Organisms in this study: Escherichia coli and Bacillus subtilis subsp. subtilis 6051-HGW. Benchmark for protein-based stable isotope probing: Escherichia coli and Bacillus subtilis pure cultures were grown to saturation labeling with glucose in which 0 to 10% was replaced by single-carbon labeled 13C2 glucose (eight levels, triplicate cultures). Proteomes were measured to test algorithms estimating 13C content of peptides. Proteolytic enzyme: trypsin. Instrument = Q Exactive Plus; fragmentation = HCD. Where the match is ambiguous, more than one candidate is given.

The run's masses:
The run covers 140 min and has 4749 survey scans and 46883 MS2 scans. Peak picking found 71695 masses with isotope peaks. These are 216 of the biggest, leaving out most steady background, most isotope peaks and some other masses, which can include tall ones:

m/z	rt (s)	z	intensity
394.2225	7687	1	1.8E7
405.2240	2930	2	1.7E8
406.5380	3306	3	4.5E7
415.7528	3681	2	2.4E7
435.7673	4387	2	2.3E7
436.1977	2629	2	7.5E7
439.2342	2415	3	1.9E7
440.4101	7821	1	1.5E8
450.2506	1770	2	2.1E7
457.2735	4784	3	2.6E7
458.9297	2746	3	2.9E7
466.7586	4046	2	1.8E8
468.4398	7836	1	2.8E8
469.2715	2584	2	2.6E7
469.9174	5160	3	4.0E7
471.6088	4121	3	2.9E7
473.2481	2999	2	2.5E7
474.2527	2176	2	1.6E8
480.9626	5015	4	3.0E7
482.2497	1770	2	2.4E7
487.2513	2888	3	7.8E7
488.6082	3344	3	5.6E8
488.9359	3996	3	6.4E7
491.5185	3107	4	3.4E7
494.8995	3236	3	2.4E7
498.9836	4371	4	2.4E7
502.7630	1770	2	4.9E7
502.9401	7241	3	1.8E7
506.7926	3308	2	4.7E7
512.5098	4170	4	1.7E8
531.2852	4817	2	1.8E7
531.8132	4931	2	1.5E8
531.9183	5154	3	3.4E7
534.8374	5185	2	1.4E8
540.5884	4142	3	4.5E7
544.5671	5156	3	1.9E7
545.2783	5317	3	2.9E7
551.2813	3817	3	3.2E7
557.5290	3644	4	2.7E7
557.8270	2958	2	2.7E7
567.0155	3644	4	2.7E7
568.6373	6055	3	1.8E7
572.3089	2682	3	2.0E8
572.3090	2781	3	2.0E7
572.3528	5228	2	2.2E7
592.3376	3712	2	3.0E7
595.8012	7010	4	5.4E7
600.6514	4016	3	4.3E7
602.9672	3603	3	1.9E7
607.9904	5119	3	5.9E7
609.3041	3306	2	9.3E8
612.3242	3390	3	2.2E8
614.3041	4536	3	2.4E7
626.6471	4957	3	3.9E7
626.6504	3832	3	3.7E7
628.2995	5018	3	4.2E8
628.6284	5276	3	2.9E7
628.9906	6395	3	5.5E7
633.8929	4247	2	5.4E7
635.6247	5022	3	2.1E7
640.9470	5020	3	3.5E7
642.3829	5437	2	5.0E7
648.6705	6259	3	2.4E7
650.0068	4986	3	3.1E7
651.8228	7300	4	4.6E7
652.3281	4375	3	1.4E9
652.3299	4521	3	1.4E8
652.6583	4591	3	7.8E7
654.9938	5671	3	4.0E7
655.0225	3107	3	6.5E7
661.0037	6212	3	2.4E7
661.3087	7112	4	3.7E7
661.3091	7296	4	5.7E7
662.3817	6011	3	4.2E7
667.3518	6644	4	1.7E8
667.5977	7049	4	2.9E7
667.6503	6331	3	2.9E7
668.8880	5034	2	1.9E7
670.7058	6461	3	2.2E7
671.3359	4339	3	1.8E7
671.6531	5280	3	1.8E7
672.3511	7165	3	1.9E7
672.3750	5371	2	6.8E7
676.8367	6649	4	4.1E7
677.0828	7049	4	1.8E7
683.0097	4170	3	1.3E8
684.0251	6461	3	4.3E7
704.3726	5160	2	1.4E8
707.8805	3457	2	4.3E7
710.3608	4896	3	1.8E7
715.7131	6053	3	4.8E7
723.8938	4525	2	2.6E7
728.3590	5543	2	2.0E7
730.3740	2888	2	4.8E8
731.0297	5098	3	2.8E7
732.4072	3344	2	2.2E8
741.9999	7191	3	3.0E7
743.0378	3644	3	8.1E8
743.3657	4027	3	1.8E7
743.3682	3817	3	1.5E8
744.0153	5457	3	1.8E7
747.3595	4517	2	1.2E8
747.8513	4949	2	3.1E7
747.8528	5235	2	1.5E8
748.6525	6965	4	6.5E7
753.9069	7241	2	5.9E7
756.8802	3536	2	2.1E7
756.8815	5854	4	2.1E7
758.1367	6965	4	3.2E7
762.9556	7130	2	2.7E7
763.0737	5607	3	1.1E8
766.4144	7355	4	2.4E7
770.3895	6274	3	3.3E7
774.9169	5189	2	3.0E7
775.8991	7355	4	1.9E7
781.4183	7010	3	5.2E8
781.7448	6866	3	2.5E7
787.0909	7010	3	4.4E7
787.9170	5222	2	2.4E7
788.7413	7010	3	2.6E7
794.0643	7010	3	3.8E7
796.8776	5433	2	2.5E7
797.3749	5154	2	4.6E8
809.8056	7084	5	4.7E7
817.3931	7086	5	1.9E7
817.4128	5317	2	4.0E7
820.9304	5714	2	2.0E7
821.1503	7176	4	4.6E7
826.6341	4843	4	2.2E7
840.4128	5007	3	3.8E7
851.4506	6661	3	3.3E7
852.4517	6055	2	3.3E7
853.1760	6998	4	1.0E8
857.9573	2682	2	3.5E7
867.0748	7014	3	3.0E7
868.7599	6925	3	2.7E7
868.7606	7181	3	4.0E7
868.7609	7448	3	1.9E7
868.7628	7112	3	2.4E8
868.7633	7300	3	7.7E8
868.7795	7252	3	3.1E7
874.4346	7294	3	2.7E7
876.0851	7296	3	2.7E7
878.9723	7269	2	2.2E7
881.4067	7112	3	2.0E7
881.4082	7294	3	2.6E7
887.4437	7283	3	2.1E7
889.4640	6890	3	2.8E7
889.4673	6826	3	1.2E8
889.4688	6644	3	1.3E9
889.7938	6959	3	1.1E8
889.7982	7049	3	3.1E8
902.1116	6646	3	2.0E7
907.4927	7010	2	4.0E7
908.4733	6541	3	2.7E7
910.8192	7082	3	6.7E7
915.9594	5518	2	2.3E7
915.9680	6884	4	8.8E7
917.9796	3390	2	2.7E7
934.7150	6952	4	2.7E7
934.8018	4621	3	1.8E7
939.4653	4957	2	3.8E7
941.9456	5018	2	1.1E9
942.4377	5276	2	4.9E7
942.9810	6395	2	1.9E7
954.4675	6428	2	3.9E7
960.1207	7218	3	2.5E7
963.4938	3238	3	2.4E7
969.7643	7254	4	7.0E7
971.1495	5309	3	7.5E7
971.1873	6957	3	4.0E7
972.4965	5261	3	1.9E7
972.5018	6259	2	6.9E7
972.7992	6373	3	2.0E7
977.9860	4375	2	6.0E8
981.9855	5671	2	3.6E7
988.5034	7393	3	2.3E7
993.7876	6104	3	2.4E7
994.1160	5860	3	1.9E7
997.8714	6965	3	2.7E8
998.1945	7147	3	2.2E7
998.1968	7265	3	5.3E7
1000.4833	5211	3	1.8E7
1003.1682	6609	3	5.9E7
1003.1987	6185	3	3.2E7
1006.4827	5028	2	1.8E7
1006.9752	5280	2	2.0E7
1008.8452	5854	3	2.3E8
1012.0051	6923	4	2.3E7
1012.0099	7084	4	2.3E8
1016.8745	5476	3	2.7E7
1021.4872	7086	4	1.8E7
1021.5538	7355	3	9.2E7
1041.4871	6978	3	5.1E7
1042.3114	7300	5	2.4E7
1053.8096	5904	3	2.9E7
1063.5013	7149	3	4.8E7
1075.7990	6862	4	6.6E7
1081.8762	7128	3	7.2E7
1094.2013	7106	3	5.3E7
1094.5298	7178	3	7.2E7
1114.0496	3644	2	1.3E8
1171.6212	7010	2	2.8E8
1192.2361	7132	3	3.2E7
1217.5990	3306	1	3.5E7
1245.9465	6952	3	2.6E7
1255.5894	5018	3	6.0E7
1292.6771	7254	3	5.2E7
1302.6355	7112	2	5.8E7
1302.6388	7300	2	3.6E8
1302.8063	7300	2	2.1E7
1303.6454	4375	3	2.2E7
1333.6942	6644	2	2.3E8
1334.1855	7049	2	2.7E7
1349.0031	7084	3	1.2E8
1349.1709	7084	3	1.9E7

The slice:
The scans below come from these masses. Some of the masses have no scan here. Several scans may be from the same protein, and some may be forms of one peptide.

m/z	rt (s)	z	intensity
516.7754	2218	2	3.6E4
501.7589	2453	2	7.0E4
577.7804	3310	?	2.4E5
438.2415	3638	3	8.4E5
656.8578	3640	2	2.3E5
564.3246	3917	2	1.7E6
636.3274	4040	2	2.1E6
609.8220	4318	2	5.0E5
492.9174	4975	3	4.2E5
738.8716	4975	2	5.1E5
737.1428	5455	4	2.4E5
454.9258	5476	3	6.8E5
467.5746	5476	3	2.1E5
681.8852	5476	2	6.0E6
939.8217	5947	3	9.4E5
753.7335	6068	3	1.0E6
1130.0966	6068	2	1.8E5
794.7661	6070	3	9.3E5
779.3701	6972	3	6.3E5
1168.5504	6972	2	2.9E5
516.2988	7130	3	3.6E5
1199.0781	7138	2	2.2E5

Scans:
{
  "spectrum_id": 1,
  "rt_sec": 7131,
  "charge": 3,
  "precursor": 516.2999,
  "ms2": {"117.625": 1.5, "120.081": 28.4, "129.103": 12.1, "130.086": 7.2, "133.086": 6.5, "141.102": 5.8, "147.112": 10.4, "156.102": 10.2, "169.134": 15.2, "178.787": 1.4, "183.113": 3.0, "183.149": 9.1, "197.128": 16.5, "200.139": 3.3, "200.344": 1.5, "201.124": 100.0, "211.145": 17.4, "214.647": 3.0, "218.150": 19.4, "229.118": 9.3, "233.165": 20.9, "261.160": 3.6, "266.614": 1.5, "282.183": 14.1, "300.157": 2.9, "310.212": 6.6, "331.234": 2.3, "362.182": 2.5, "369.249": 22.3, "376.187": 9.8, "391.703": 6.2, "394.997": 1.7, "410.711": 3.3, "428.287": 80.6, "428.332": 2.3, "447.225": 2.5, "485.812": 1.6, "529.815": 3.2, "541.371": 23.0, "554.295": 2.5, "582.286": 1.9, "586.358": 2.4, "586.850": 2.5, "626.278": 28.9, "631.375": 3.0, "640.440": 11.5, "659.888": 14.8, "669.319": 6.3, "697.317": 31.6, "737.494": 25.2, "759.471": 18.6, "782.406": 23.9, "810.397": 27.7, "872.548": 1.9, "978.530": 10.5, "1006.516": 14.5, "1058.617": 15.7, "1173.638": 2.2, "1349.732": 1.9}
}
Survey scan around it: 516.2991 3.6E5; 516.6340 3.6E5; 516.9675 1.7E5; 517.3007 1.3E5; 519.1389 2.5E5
Peak annotations: no ion series assigned
Best candidate: unidentified

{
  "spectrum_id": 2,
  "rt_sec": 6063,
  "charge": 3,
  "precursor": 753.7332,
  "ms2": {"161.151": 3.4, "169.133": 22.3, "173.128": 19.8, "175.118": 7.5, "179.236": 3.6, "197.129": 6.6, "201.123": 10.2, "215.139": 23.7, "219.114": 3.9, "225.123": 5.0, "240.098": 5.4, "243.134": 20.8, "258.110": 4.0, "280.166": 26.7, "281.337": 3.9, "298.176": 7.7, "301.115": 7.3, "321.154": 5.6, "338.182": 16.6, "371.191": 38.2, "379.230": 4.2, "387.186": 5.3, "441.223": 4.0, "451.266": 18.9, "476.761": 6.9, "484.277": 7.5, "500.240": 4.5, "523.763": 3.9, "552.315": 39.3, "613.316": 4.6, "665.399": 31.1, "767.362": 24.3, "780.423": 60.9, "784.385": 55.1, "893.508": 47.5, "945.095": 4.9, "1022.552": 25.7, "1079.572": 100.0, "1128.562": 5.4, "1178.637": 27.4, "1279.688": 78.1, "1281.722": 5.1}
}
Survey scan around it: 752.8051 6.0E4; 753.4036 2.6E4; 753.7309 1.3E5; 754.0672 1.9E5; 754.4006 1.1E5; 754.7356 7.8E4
Peak annotations: y9 1079.572, y11 1279.688, y6 780.423, b7 784.385, y7 893.508, y4 552.315, b3 371.191, y5 665.399, y10 1178.637, internal-PVT-H2O 280.166, y8 1022.552, b7-NH3 767.362, a2 215.139, internal-PV-CO 169.133, b2 243.134, internal-VT-CO 173.128, y3 451.266, y2 338.182, internal-VT 201.123, internal-PVT 298.176, y1 175.118, b4 484.277, internal-EGN 301.115, internal-PV 197.129, y2-NH3 321.154, internal-EQ-H2O 240.098, internal-TVGE 387.186, b2-H2O 225.123, b5 613.316, internal-EQ 258.110
Best candidate: IEQIEGNPVTVGEIDITLYR
Confidence in the match: 99%
Next best: none in contention

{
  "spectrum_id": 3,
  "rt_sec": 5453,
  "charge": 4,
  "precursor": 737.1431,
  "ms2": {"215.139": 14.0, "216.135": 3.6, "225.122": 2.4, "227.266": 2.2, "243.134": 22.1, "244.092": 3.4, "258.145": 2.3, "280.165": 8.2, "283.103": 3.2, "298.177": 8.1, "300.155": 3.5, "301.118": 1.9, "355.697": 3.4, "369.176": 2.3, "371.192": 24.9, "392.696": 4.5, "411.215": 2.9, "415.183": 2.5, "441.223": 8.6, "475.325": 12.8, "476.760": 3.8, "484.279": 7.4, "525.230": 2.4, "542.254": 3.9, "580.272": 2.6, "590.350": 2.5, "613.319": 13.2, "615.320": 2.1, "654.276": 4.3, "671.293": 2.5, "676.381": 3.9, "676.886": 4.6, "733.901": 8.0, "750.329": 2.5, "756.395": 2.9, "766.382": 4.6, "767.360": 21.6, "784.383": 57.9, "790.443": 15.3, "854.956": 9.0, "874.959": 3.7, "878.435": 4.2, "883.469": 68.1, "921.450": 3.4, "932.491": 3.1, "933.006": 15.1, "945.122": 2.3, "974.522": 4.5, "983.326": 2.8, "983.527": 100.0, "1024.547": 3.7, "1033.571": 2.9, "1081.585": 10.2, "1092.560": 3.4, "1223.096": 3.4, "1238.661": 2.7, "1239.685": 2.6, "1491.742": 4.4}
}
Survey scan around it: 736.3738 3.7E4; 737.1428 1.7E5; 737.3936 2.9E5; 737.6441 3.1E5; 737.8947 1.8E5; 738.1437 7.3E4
Relative to scan 2, the neutral mass is about 686.37 Da heavier. Shared peaks include scan 2's b2, b3, b4, b5 and b7. Shifted by that mass: that scan's y2 to 1024.547 (y8 here), y4 to 1238.661 (y10 here).
Peak annotations: y17++ 983.527, y15++ 883.469, b7 784.383, b3 371.192, b2 243.134, b7-NH3 767.360, y13++ 790.443, y16++ 933.006, a2 215.139, b5 613.319, y4 475.325, y19++ 1081.585, y14++ 854.956, internal-PVT-H2O 280.165, internal-PVT 298.177, y12++ 733.901, b4 484.279, b7-H2O 766.382, y11++ isotope 676.886, y17-H2O++ 974.522, y11++ 676.381, y15-NH3++ 874.959, y8 1024.547, internal-SK 216.135, internal-IEG 300.155, y10 1238.661, y5 590.350, internal-GEID 415.183, b2-H2O 225.122, internal-TVG 258.145
Best candidate: IEQIEGNPVTVGEIDITLYRDDLSKK
Confidence in the match: 99%
Next best: none in contention

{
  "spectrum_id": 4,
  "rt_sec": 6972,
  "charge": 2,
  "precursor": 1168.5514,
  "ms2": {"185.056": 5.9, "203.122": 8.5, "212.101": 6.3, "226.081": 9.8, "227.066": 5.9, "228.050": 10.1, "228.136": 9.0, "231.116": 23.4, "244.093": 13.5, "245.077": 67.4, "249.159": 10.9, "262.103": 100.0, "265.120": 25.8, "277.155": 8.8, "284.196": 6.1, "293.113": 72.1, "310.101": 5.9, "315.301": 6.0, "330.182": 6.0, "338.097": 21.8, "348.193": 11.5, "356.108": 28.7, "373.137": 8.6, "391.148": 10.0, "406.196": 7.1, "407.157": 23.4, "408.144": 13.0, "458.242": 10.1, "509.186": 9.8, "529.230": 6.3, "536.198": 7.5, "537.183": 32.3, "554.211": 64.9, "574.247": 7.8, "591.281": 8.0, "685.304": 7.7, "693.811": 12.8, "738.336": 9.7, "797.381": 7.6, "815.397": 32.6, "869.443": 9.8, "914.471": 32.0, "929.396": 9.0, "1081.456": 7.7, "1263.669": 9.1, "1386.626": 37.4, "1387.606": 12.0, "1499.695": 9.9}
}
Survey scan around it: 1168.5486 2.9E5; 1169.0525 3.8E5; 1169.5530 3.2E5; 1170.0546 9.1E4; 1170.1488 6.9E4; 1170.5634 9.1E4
Peak annotations: y2 262.103, internal-YE 293.113, y2-NH3 245.077, y4 554.211, b12 1386.626, b7 815.397, y4-NH3 537.183, b8 914.471, internal-YE-CO 265.120, internal-YEN 407.157, b2 231.116, y2-H2O 244.093, internal-AIY 348.193, internal-IY-CO 249.159, b4 458.242, y3 391.148, b13 1499.695, y6 738.336, internal-VQ 228.136, internal-IY 277.155, y3-H2O 373.137, a2 203.122, b7-H2O 797.381, y4-H2O 536.198, internal-IYE 406.196, internal-LVA 284.196, b3 330.182
Best candidate: VMVQLDEVDQNDLVAIYENE
Confidence in the match: 99%
Next best: none in contention

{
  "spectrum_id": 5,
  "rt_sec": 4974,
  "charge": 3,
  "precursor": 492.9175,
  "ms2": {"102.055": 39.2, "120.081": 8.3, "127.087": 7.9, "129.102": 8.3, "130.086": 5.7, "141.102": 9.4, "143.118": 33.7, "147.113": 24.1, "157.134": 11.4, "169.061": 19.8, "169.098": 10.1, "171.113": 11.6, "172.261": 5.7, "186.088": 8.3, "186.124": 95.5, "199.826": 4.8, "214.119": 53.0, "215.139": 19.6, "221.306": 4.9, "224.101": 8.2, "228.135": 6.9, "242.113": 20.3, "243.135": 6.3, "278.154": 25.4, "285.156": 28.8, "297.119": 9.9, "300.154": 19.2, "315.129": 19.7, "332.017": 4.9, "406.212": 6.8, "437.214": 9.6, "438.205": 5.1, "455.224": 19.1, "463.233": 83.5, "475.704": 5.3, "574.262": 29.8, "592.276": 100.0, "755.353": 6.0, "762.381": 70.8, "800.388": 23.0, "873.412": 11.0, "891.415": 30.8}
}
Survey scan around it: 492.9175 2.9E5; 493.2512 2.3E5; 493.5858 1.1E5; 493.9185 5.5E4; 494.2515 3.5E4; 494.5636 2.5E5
Peak annotations: y5 592.276, a2 186.124, y4 463.233, y7 762.381, b2 214.119, E immonium 102.055, internal-VA-CO 143.118, y5-H2O 574.262, b3 285.156, y2 278.154, y1 147.113, internal-EGQ 315.129, internal-TL 215.139, internal-LEG 300.154, b5-H2O 455.224, internal-VA 171.113, y8-H2O 873.412, internal-EGQ-H2O 297.119, y8-H2O++ 437.214, internal-GQ 186.088, y1-H2O 129.102, y3 406.212, internal-LE 243.135, b8-NH3 755.353, y1-NH3 130.086
Best candidate: NVASTLEGLEGQMK
Confidence in the match: 99%
Next best: none in contention

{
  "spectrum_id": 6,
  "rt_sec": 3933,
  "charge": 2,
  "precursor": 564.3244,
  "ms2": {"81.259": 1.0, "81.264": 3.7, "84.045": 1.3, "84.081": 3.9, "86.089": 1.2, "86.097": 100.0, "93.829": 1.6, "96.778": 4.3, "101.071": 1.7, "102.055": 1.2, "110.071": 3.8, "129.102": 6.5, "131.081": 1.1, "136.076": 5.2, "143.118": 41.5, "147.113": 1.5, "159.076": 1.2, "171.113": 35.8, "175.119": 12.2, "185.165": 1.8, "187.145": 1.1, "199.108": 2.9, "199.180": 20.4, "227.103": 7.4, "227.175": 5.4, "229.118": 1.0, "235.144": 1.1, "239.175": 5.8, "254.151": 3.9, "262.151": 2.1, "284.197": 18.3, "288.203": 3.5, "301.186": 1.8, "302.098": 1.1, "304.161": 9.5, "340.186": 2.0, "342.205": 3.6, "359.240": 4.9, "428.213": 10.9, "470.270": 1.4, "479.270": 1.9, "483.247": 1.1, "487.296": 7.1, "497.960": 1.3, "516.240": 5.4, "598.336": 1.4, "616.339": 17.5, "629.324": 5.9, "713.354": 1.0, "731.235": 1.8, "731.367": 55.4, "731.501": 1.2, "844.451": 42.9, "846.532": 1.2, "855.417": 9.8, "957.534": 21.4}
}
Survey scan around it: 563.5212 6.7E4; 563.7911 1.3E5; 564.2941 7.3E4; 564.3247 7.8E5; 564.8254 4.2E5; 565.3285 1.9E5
Peak annotations: L/I immonium 86.097, y6 731.367, y7 844.451, a2 143.118, b2 171.113, y8 957.534, internal-IL-CO 199.180, b3 284.197, y5 616.339, y1 175.119, y4 487.296, internal-IL 227.175, y3 359.240, internal-ILD 342.205, y2 288.203, y8++ 479.270, Q immonium 101.071, y5-H2O 598.336, y4-NH3 470.270, E-H2O immonium 84.045, E immonium 102.055, y6-H2O 713.354, internal-LD 229.118
Best candidate: AVILDEQAIR
Confidence in the match: 99%
Next best: none in contention

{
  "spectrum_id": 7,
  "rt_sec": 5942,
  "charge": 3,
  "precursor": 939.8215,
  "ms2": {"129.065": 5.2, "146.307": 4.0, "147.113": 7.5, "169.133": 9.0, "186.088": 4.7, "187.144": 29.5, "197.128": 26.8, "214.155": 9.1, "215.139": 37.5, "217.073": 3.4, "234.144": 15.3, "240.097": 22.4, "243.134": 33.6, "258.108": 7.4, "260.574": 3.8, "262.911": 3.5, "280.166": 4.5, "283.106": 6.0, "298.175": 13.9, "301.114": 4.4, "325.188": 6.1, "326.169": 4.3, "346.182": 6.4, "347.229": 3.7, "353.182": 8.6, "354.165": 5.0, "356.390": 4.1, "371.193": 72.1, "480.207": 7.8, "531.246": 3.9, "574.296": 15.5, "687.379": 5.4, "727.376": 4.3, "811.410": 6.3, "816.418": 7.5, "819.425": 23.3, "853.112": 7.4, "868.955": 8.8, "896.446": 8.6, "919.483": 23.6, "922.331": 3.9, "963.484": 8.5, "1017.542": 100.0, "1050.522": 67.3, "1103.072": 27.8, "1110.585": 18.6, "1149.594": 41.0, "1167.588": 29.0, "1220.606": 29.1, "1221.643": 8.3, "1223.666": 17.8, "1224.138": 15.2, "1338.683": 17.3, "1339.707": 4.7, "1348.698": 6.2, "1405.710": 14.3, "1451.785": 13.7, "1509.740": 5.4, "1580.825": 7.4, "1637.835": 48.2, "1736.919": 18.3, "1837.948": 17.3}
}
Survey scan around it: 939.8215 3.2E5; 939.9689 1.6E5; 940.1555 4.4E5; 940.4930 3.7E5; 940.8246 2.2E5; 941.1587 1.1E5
Relative to scan 3, the neutral mass is about 128.10 Da lighter. Shared peaks include that scan's b2 and b3. Moved by the same mass, divided by the ion's charge: that scan's y4 to 347.229 (y3 here), y8 to 896.446 (y7 here), y10 to 1110.585 (y9 here), y15++ to 819.425 (y14++ here), y16++ to 868.955 (y15++ here).
Peak annotations: y18++ 1017.542, b3 371.193, y14 1637.835, a2 215.139, b2 243.134, b12-NH3 1220.606, y21++ 1167.588, y20++ 1103.072, internal-PV 197.128, y16++ 919.483, y14++ 819.425, internal-EQ-H2O 240.097, y9 1110.585, y15 1736.919, y10 1223.666, y11 1338.683, y16 1837.948, y2 234.144, y22++ 1224.138, internal-PVT 298.175, y12 1451.785, internal-PV-CO 169.133, y15++ 868.955, y7 896.446, b3-H2O 353.182, b9-NH3 963.484, y1 147.113, internal-EQ 258.108, y13 1580.825, internal-EGN-H2O 283.106, b3-NH3 354.165, internal-PVT-H2O 280.166, internal-EGN 301.114, y3 347.229
Best candidate: IEQIEGNPVTVGEIDITLYRDDLSK
Confidence in the match: 99%
Next best: none in contention
Probably co-isolated: TLEEGQAVSFEIVEGNR, 2+, precursor 939.47. Ions: y3 346.182, y5 574.296, y6 687.379, y7 816.418, y9 1050.522, y10 1149.594, y13 1405.710

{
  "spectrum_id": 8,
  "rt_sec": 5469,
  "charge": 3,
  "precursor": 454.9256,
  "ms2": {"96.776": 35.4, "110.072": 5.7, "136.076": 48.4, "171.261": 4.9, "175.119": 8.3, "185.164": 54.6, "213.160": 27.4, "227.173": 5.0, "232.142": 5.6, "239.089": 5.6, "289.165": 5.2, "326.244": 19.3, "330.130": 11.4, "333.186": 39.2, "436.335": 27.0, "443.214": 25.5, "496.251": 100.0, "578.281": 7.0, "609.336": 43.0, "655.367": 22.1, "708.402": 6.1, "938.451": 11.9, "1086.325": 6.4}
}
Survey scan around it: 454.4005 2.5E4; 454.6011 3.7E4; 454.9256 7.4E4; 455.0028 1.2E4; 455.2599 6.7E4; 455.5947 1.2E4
Peak annotations: y4 496.251, a2 185.164, Y immonium 136.076, y5 609.336, y3 333.186, b2 213.160, internal-LVDD 443.214, b6 655.367, b3 326.244, y8 938.451, internal-VDD 330.130, y1 175.119, y6 708.402, y2 232.142, internal-IL 227.173
Best candidate: VILVDDVLYTGR
Confidence in the match: 99%
Next best: none in contention

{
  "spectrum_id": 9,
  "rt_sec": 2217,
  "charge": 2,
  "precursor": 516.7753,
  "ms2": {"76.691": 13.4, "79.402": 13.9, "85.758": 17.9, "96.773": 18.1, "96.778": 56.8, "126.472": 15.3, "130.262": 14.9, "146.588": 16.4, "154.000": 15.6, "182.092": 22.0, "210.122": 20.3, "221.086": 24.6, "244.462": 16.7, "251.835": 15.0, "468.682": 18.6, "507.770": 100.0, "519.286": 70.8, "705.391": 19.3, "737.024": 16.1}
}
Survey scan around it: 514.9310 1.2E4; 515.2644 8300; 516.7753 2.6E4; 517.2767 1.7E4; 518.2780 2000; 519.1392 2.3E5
Peak annotations: precursor-H2O++ 507.770, y5 519.286, b2-H2O 182.092, y7 705.391
Best candidate: QAAGSVSASVR
Confidence in the match: 60%
Next best: none in contention

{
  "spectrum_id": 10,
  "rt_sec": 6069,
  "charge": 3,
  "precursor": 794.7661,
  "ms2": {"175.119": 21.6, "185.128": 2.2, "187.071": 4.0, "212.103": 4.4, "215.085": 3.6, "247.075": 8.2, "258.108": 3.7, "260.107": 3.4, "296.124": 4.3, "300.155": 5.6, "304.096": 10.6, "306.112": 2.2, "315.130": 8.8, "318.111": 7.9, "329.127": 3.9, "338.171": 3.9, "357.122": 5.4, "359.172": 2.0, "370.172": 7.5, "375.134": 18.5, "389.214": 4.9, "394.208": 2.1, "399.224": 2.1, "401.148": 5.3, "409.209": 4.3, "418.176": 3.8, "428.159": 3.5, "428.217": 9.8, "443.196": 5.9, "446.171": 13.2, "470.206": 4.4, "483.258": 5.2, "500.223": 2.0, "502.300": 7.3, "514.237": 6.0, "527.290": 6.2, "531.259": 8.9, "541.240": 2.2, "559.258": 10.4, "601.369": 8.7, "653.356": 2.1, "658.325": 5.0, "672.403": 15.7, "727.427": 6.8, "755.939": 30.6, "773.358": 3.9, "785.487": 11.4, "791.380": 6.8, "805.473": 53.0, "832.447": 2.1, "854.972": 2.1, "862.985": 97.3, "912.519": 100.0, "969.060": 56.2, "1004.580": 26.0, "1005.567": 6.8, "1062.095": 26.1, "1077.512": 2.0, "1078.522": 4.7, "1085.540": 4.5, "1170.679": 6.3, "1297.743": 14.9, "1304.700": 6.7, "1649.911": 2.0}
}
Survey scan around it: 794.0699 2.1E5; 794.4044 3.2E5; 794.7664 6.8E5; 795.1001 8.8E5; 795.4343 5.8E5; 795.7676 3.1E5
Peak annotations: y17++ 912.519, y16++ 862.985, y18++ 969.060, y15++ 805.473, y14++ 755.939, y20++ 1062.095, y19++ 1004.580, y1 175.119, b4 375.134, y6 672.403, y12 1297.743, b5 446.171, y7 785.487, internal-GMD 304.096, b6 559.258, a6 531.259, y5 601.369, internal-MD 247.075, internal-MDA 318.111, y4 502.300, y13++ 727.427, internal-DAL 300.155, b4-H2O 357.122, b7 658.325, y3 389.214, b11 1085.540, internal-DA 187.071, b8 773.358, a5 418.176, b5-H2O 428.159, b3 260.107, b6-H2O 541.240, internal-AL 185.128, internal-DALV 399.224
Best candidate: AGMDALVDVGRPSSIQLAVLVDR
Confidence in the match: 99%
Next best: none in contention

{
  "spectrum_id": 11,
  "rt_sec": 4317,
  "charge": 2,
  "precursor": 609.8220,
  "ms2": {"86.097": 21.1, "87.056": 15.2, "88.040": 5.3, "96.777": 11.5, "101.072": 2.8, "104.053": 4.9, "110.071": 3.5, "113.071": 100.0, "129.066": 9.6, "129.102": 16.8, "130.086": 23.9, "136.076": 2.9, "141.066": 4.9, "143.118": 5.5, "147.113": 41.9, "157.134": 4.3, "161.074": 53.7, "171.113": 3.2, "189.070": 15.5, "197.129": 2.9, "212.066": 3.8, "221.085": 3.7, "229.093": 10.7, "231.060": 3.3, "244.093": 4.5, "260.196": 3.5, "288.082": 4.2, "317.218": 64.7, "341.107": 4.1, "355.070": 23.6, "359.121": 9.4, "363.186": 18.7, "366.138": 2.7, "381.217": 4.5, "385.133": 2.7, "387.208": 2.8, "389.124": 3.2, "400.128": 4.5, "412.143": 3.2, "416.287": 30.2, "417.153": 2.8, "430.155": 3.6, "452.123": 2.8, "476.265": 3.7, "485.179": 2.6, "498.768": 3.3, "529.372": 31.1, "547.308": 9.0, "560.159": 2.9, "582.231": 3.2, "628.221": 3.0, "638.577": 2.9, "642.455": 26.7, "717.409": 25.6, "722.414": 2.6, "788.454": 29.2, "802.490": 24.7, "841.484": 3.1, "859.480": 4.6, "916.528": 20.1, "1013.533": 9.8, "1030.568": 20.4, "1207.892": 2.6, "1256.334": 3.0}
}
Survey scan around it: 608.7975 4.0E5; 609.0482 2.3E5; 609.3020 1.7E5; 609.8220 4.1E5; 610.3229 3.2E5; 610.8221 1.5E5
Peak annotations: y3 317.218, a2 161.074, y1 147.113, y5 529.372, y4 416.287, y6 642.455, y7 802.490, y1-NH3 130.086, L/I immonium 86.097, y9 1030.568, y8 916.528, y1-H2O 129.102, b2 189.070, N immonium 87.056, internal-NN 229.093, internal-GI-CO 143.118, M immonium 104.053, b4-NH3 400.128, y2 260.196, internal-GI 171.113, internal-NNC(cam) 389.124, b5-NH3 560.159, b4 417.153, internal-C(cam)IL 387.208
Best candidate: GMNNC(cam)ILVGIK
Confidence in the match: 99%
Next best: none in contention

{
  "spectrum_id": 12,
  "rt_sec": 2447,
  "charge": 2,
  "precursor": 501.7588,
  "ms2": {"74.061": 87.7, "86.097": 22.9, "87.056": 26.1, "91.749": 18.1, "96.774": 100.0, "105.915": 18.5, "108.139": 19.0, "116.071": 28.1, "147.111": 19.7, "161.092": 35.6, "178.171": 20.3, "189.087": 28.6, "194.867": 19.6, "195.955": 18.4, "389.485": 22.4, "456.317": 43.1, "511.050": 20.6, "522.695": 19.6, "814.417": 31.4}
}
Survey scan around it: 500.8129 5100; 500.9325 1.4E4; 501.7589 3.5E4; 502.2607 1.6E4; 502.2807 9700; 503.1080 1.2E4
Peak annotations: a1 74.061, y4 456.317, a2 161.092, y7 814.417, b2 189.087, N immonium 87.056, L/I immonium 86.097, y1 147.111
Best candidate: TSNDEPLVK
Confidence in the match: 90%
Next best: none in contention

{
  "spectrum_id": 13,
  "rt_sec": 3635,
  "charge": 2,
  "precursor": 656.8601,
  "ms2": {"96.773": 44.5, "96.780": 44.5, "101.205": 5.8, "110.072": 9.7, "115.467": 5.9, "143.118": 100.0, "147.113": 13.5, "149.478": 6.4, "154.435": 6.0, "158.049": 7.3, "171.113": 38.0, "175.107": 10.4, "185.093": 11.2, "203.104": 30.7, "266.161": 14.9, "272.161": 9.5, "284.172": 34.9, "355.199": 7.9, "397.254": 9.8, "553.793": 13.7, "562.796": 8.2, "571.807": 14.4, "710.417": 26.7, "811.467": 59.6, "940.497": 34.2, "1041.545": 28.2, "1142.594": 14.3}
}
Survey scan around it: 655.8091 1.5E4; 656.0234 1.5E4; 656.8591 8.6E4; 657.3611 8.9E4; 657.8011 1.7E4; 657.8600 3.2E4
Peak annotations: a2 143.118, y7 811.467, b2 171.113, y2 284.172, y8 940.497, internal-TT 203.104, y9 1041.545, y6 710.417, y2-H2O 266.161, y10++ 571.807, y10 1142.594, y1 147.113, internal-TT-H2O 185.093, internal-TT-CO 175.107, y3 397.254, H immonium 110.072, b3 272.161, y10-H2O++ 562.796, b4-H2O 355.199
Best candidate: GITTETAELLHK
Confidence in the match: 99%
Next best: none in contention

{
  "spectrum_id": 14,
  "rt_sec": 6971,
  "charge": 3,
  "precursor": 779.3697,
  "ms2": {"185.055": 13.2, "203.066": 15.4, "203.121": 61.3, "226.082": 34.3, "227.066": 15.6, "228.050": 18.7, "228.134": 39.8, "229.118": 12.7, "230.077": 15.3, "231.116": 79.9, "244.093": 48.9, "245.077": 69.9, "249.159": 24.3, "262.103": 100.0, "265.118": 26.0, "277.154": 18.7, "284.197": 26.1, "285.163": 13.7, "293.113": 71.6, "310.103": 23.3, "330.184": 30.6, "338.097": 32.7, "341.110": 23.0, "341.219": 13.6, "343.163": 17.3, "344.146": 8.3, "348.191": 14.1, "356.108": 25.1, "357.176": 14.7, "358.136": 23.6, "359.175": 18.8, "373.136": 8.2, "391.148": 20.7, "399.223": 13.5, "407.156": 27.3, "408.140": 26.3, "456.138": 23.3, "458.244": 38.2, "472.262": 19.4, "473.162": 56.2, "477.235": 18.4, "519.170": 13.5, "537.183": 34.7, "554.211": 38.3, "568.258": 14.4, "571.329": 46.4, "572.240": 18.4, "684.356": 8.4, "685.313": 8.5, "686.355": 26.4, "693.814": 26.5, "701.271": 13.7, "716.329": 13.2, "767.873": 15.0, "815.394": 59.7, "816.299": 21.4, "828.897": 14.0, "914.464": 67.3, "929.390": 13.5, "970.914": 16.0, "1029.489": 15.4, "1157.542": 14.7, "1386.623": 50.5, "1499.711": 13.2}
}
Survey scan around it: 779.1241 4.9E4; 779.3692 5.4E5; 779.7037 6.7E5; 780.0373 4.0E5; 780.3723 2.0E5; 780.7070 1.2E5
Same neutral mass as scan 4, at another charge and at about the same time. The peaks in common include scan 4's b4, b7, b8, b12, b13, y2, y3 and y4.
Peak annotations: y2 262.103, b2 231.116, internal-YE 293.113, y2-NH3 245.077, b8 914.464, a2 203.121, b7 815.394, internal-DQND 473.162, b12 1386.623, y2-H2O 244.093, b5 571.329, internal-VQ 228.134, y4 554.211, b4 458.244, y4-NH3 537.183, b3 330.184, internal-YEN 407.156, b6 686.355, internal-LVA 284.197, internal-YE-CO 265.118, internal-IY-CO 249.159, internal-DQN 358.136, y3 391.148, internal-MVQL 472.262, internal-MVQ 359.175, internal-IY 277.154, internal-AIYE 477.235, internal-VDQ 343.163, b9 1029.489, internal-ND 230.077, internal-QLD 357.176, b10 1157.542, internal-AIY 348.191, internal-VQL 341.219, internal-DLVA 399.223, b13 1499.711, internal-LD 229.118, internal-DEV 344.146, y3-H2O 373.136
Best candidate: VMVQLDEVDQNDLVAIYENE
Confidence in the match: 99%
Next best: none in contention

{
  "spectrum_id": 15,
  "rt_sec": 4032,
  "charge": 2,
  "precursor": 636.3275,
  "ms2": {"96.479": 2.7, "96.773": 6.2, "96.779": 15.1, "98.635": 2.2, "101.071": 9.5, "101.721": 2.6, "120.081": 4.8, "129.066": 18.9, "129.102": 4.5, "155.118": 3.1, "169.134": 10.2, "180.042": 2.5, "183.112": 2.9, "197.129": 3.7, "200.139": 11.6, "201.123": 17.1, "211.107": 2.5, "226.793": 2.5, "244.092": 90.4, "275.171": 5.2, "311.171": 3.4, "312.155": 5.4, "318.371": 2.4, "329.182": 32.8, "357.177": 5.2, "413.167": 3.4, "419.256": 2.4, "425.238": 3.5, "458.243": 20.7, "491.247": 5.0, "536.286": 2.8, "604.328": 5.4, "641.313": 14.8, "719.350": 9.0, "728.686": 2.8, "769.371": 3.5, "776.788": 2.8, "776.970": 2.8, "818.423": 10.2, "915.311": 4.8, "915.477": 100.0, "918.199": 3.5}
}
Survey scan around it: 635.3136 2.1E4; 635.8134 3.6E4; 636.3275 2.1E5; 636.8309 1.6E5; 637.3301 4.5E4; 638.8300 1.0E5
Peak annotations: y8 915.477, b3 244.092, a4 329.182, y8++ 458.243, b2 129.066, internal-PVDITD 641.313, y7 818.423, internal-PV-CO 169.134, a2 101.071, y6 719.350, internal-PVD 312.155, y5 604.328, b4 357.177, y2 275.171, y4 491.247, y1-H2O 129.102, internal-PV 197.129, internal-DIPV 425.238
Best candidate: GADIPVDITDQK
Confidence in the match: 99%
Next best: none in contention

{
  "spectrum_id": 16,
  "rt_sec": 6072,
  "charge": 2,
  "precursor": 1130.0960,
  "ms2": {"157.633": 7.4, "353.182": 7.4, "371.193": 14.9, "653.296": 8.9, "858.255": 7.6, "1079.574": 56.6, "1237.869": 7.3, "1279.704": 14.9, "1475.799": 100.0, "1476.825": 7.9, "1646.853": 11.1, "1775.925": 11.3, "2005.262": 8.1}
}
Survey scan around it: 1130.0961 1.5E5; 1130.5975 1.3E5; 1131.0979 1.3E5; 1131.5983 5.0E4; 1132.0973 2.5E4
Same neutral mass as scan 2, at another charge and at about the same time. Shared peaks include scan 2's b3, y9 and y11.
Peak annotations: y13 1475.799, y9 1079.574, b3 371.193, y11 1279.704, y16 1775.925, y15 1646.853, b3-H2O 353.182
Best candidate: IEQIEGNPVTVGEIDITLYR
Confidence in the match: 90%
Next best: none in contention

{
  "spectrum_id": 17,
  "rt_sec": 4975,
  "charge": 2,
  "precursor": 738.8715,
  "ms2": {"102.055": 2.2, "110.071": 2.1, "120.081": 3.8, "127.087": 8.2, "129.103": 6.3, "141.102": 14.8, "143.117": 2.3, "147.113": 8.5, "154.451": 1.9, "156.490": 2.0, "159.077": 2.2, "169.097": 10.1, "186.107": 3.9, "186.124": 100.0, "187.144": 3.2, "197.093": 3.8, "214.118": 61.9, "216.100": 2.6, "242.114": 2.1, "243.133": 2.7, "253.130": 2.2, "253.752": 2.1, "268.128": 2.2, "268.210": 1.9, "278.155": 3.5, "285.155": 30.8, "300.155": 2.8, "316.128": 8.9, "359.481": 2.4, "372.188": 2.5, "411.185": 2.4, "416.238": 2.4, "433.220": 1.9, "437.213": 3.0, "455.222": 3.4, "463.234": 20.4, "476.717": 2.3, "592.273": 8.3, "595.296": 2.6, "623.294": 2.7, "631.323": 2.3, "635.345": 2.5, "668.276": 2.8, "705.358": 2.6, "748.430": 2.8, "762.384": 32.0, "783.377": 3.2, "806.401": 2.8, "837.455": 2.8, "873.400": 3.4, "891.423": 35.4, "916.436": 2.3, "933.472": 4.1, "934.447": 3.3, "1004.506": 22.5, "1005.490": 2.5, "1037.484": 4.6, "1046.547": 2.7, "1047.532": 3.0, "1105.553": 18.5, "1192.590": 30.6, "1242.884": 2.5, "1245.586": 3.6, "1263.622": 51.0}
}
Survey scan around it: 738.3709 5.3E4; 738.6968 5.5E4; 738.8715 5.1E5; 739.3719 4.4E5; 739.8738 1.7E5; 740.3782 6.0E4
The same neutral mass as scan 5, in a different charge state and at about the same time. Shared peaks include scan 5's b2, b3, y1, y2, y4, y5 and y7.
Peak annotations: a2 186.124, b2 214.118, y12 1263.622, y8 891.423, y7 762.384, b3 285.155, y11 1192.590, y9 1004.506, y4 463.234, y10 1105.553, y1 147.113, y5 592.273, y1-H2O 129.103, b2-NH3 197.093, y2 278.155, b5-H2O 455.222, y8-H2O++ 437.213, internal-LEG 300.155, internal-LE 243.133, y6 705.358, b4 372.188, E immonium 102.055, internal-AS 159.077, b3-NH3 268.128
Best candidate: NVASTLEGLEGQMK
Confidence in the match: 99%
Next best: none in contention

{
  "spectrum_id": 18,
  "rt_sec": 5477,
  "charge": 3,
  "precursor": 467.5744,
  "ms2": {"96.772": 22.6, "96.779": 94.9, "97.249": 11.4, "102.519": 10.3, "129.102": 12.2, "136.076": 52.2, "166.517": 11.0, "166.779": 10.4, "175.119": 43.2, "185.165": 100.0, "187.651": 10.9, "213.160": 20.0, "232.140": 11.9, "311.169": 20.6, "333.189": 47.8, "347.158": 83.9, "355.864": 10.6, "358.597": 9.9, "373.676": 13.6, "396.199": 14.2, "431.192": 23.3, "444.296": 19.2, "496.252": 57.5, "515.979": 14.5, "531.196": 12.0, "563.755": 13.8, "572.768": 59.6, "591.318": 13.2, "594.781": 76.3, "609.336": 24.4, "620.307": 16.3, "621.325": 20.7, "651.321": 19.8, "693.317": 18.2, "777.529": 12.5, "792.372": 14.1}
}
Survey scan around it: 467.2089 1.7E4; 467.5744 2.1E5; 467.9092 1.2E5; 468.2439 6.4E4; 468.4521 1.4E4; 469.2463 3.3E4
Compared with scan 8, this peptide measures about 37.95 Da heavier. Shared peaks include scan 8's b2, y1, y2, y3, y4 and y5. Moved by the same mass: scan 8's b6 to 693.317.
Peak annotations: a2 185.165, y10++ 594.781, y4 496.252, Y immonium 136.076, y3 333.189, y1 175.119, y5 609.336, y7++ 431.192, b2 213.160, y11++ 651.321, b6 693.317, b7 792.372, y5-H2O 591.318, y2 232.140
Best candidate: VILVDDVLYTGR with a calcium ion in place of two protons (+37.947 Da); the site is not settled
Confidence in the match: 90%
Next best: none in contention

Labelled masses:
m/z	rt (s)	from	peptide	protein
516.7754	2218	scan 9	QAAGSVSASVR (uncertain)	ytxG, if the peptide is right
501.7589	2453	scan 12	TSNDEPLVK	pyrR
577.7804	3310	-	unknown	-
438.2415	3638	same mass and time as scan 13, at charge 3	GITTETAELLHK	ytxG
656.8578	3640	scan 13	GITTETAELLHK	ytxG
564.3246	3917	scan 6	AVILDEQAIR	pyrR
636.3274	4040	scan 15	GADIPVDITDQK	pyrR
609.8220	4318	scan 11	GMNNC(cam)ILVGIK	pyrR
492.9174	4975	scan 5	NVASTLEGLEGQMK	ytxG
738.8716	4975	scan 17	NVASTLEGLEGQMK	ytxG
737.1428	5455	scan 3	IEQIEGNPVTVGEIDITLYRDDLSKK	pyrR
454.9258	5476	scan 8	VILVDDVLYTGR	pyrR
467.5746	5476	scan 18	VILVDDVLYTGR plus a calcium ion in place of two protons (+37.947 Da), site not determined	pyrR
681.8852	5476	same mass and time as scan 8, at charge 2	VILVDDVLYTGR	pyrR
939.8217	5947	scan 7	IEQIEGNPVTVGEIDITLYRDDLSK	pyrR
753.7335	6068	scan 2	IEQIEGNPVTVGEIDITLYR	pyrR
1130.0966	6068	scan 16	IEQIEGNPVTVGEIDITLYR	pyrR
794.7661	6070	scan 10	AGMDALVDVGRPSSIQLAVLVDR	pyrR
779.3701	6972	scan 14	VMVQLDEVDQNDLVAIYENE	pyrR
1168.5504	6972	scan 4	VMVQLDEVDQNDLVAIYENE	pyrR
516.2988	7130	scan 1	unknown	-
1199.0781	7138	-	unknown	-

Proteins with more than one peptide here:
- Scans 2, 3, 4, 6, 7, 8, 10, 11, 12, 14, 15, 16 and 18: 10 peptides of Bifunctional protein PyrR (pyrR, P39765). These scans cover residues 5-14, 30-40, 54-112, 116-138 and 162-181 of its 181 residues.
- Scans 5, 13 and 17: 2 peptides of UPF0478 protein YtxG (ytxG, P40779). These scans cover residues 36-61 of its 140 residues. Scan 9 may belong here too.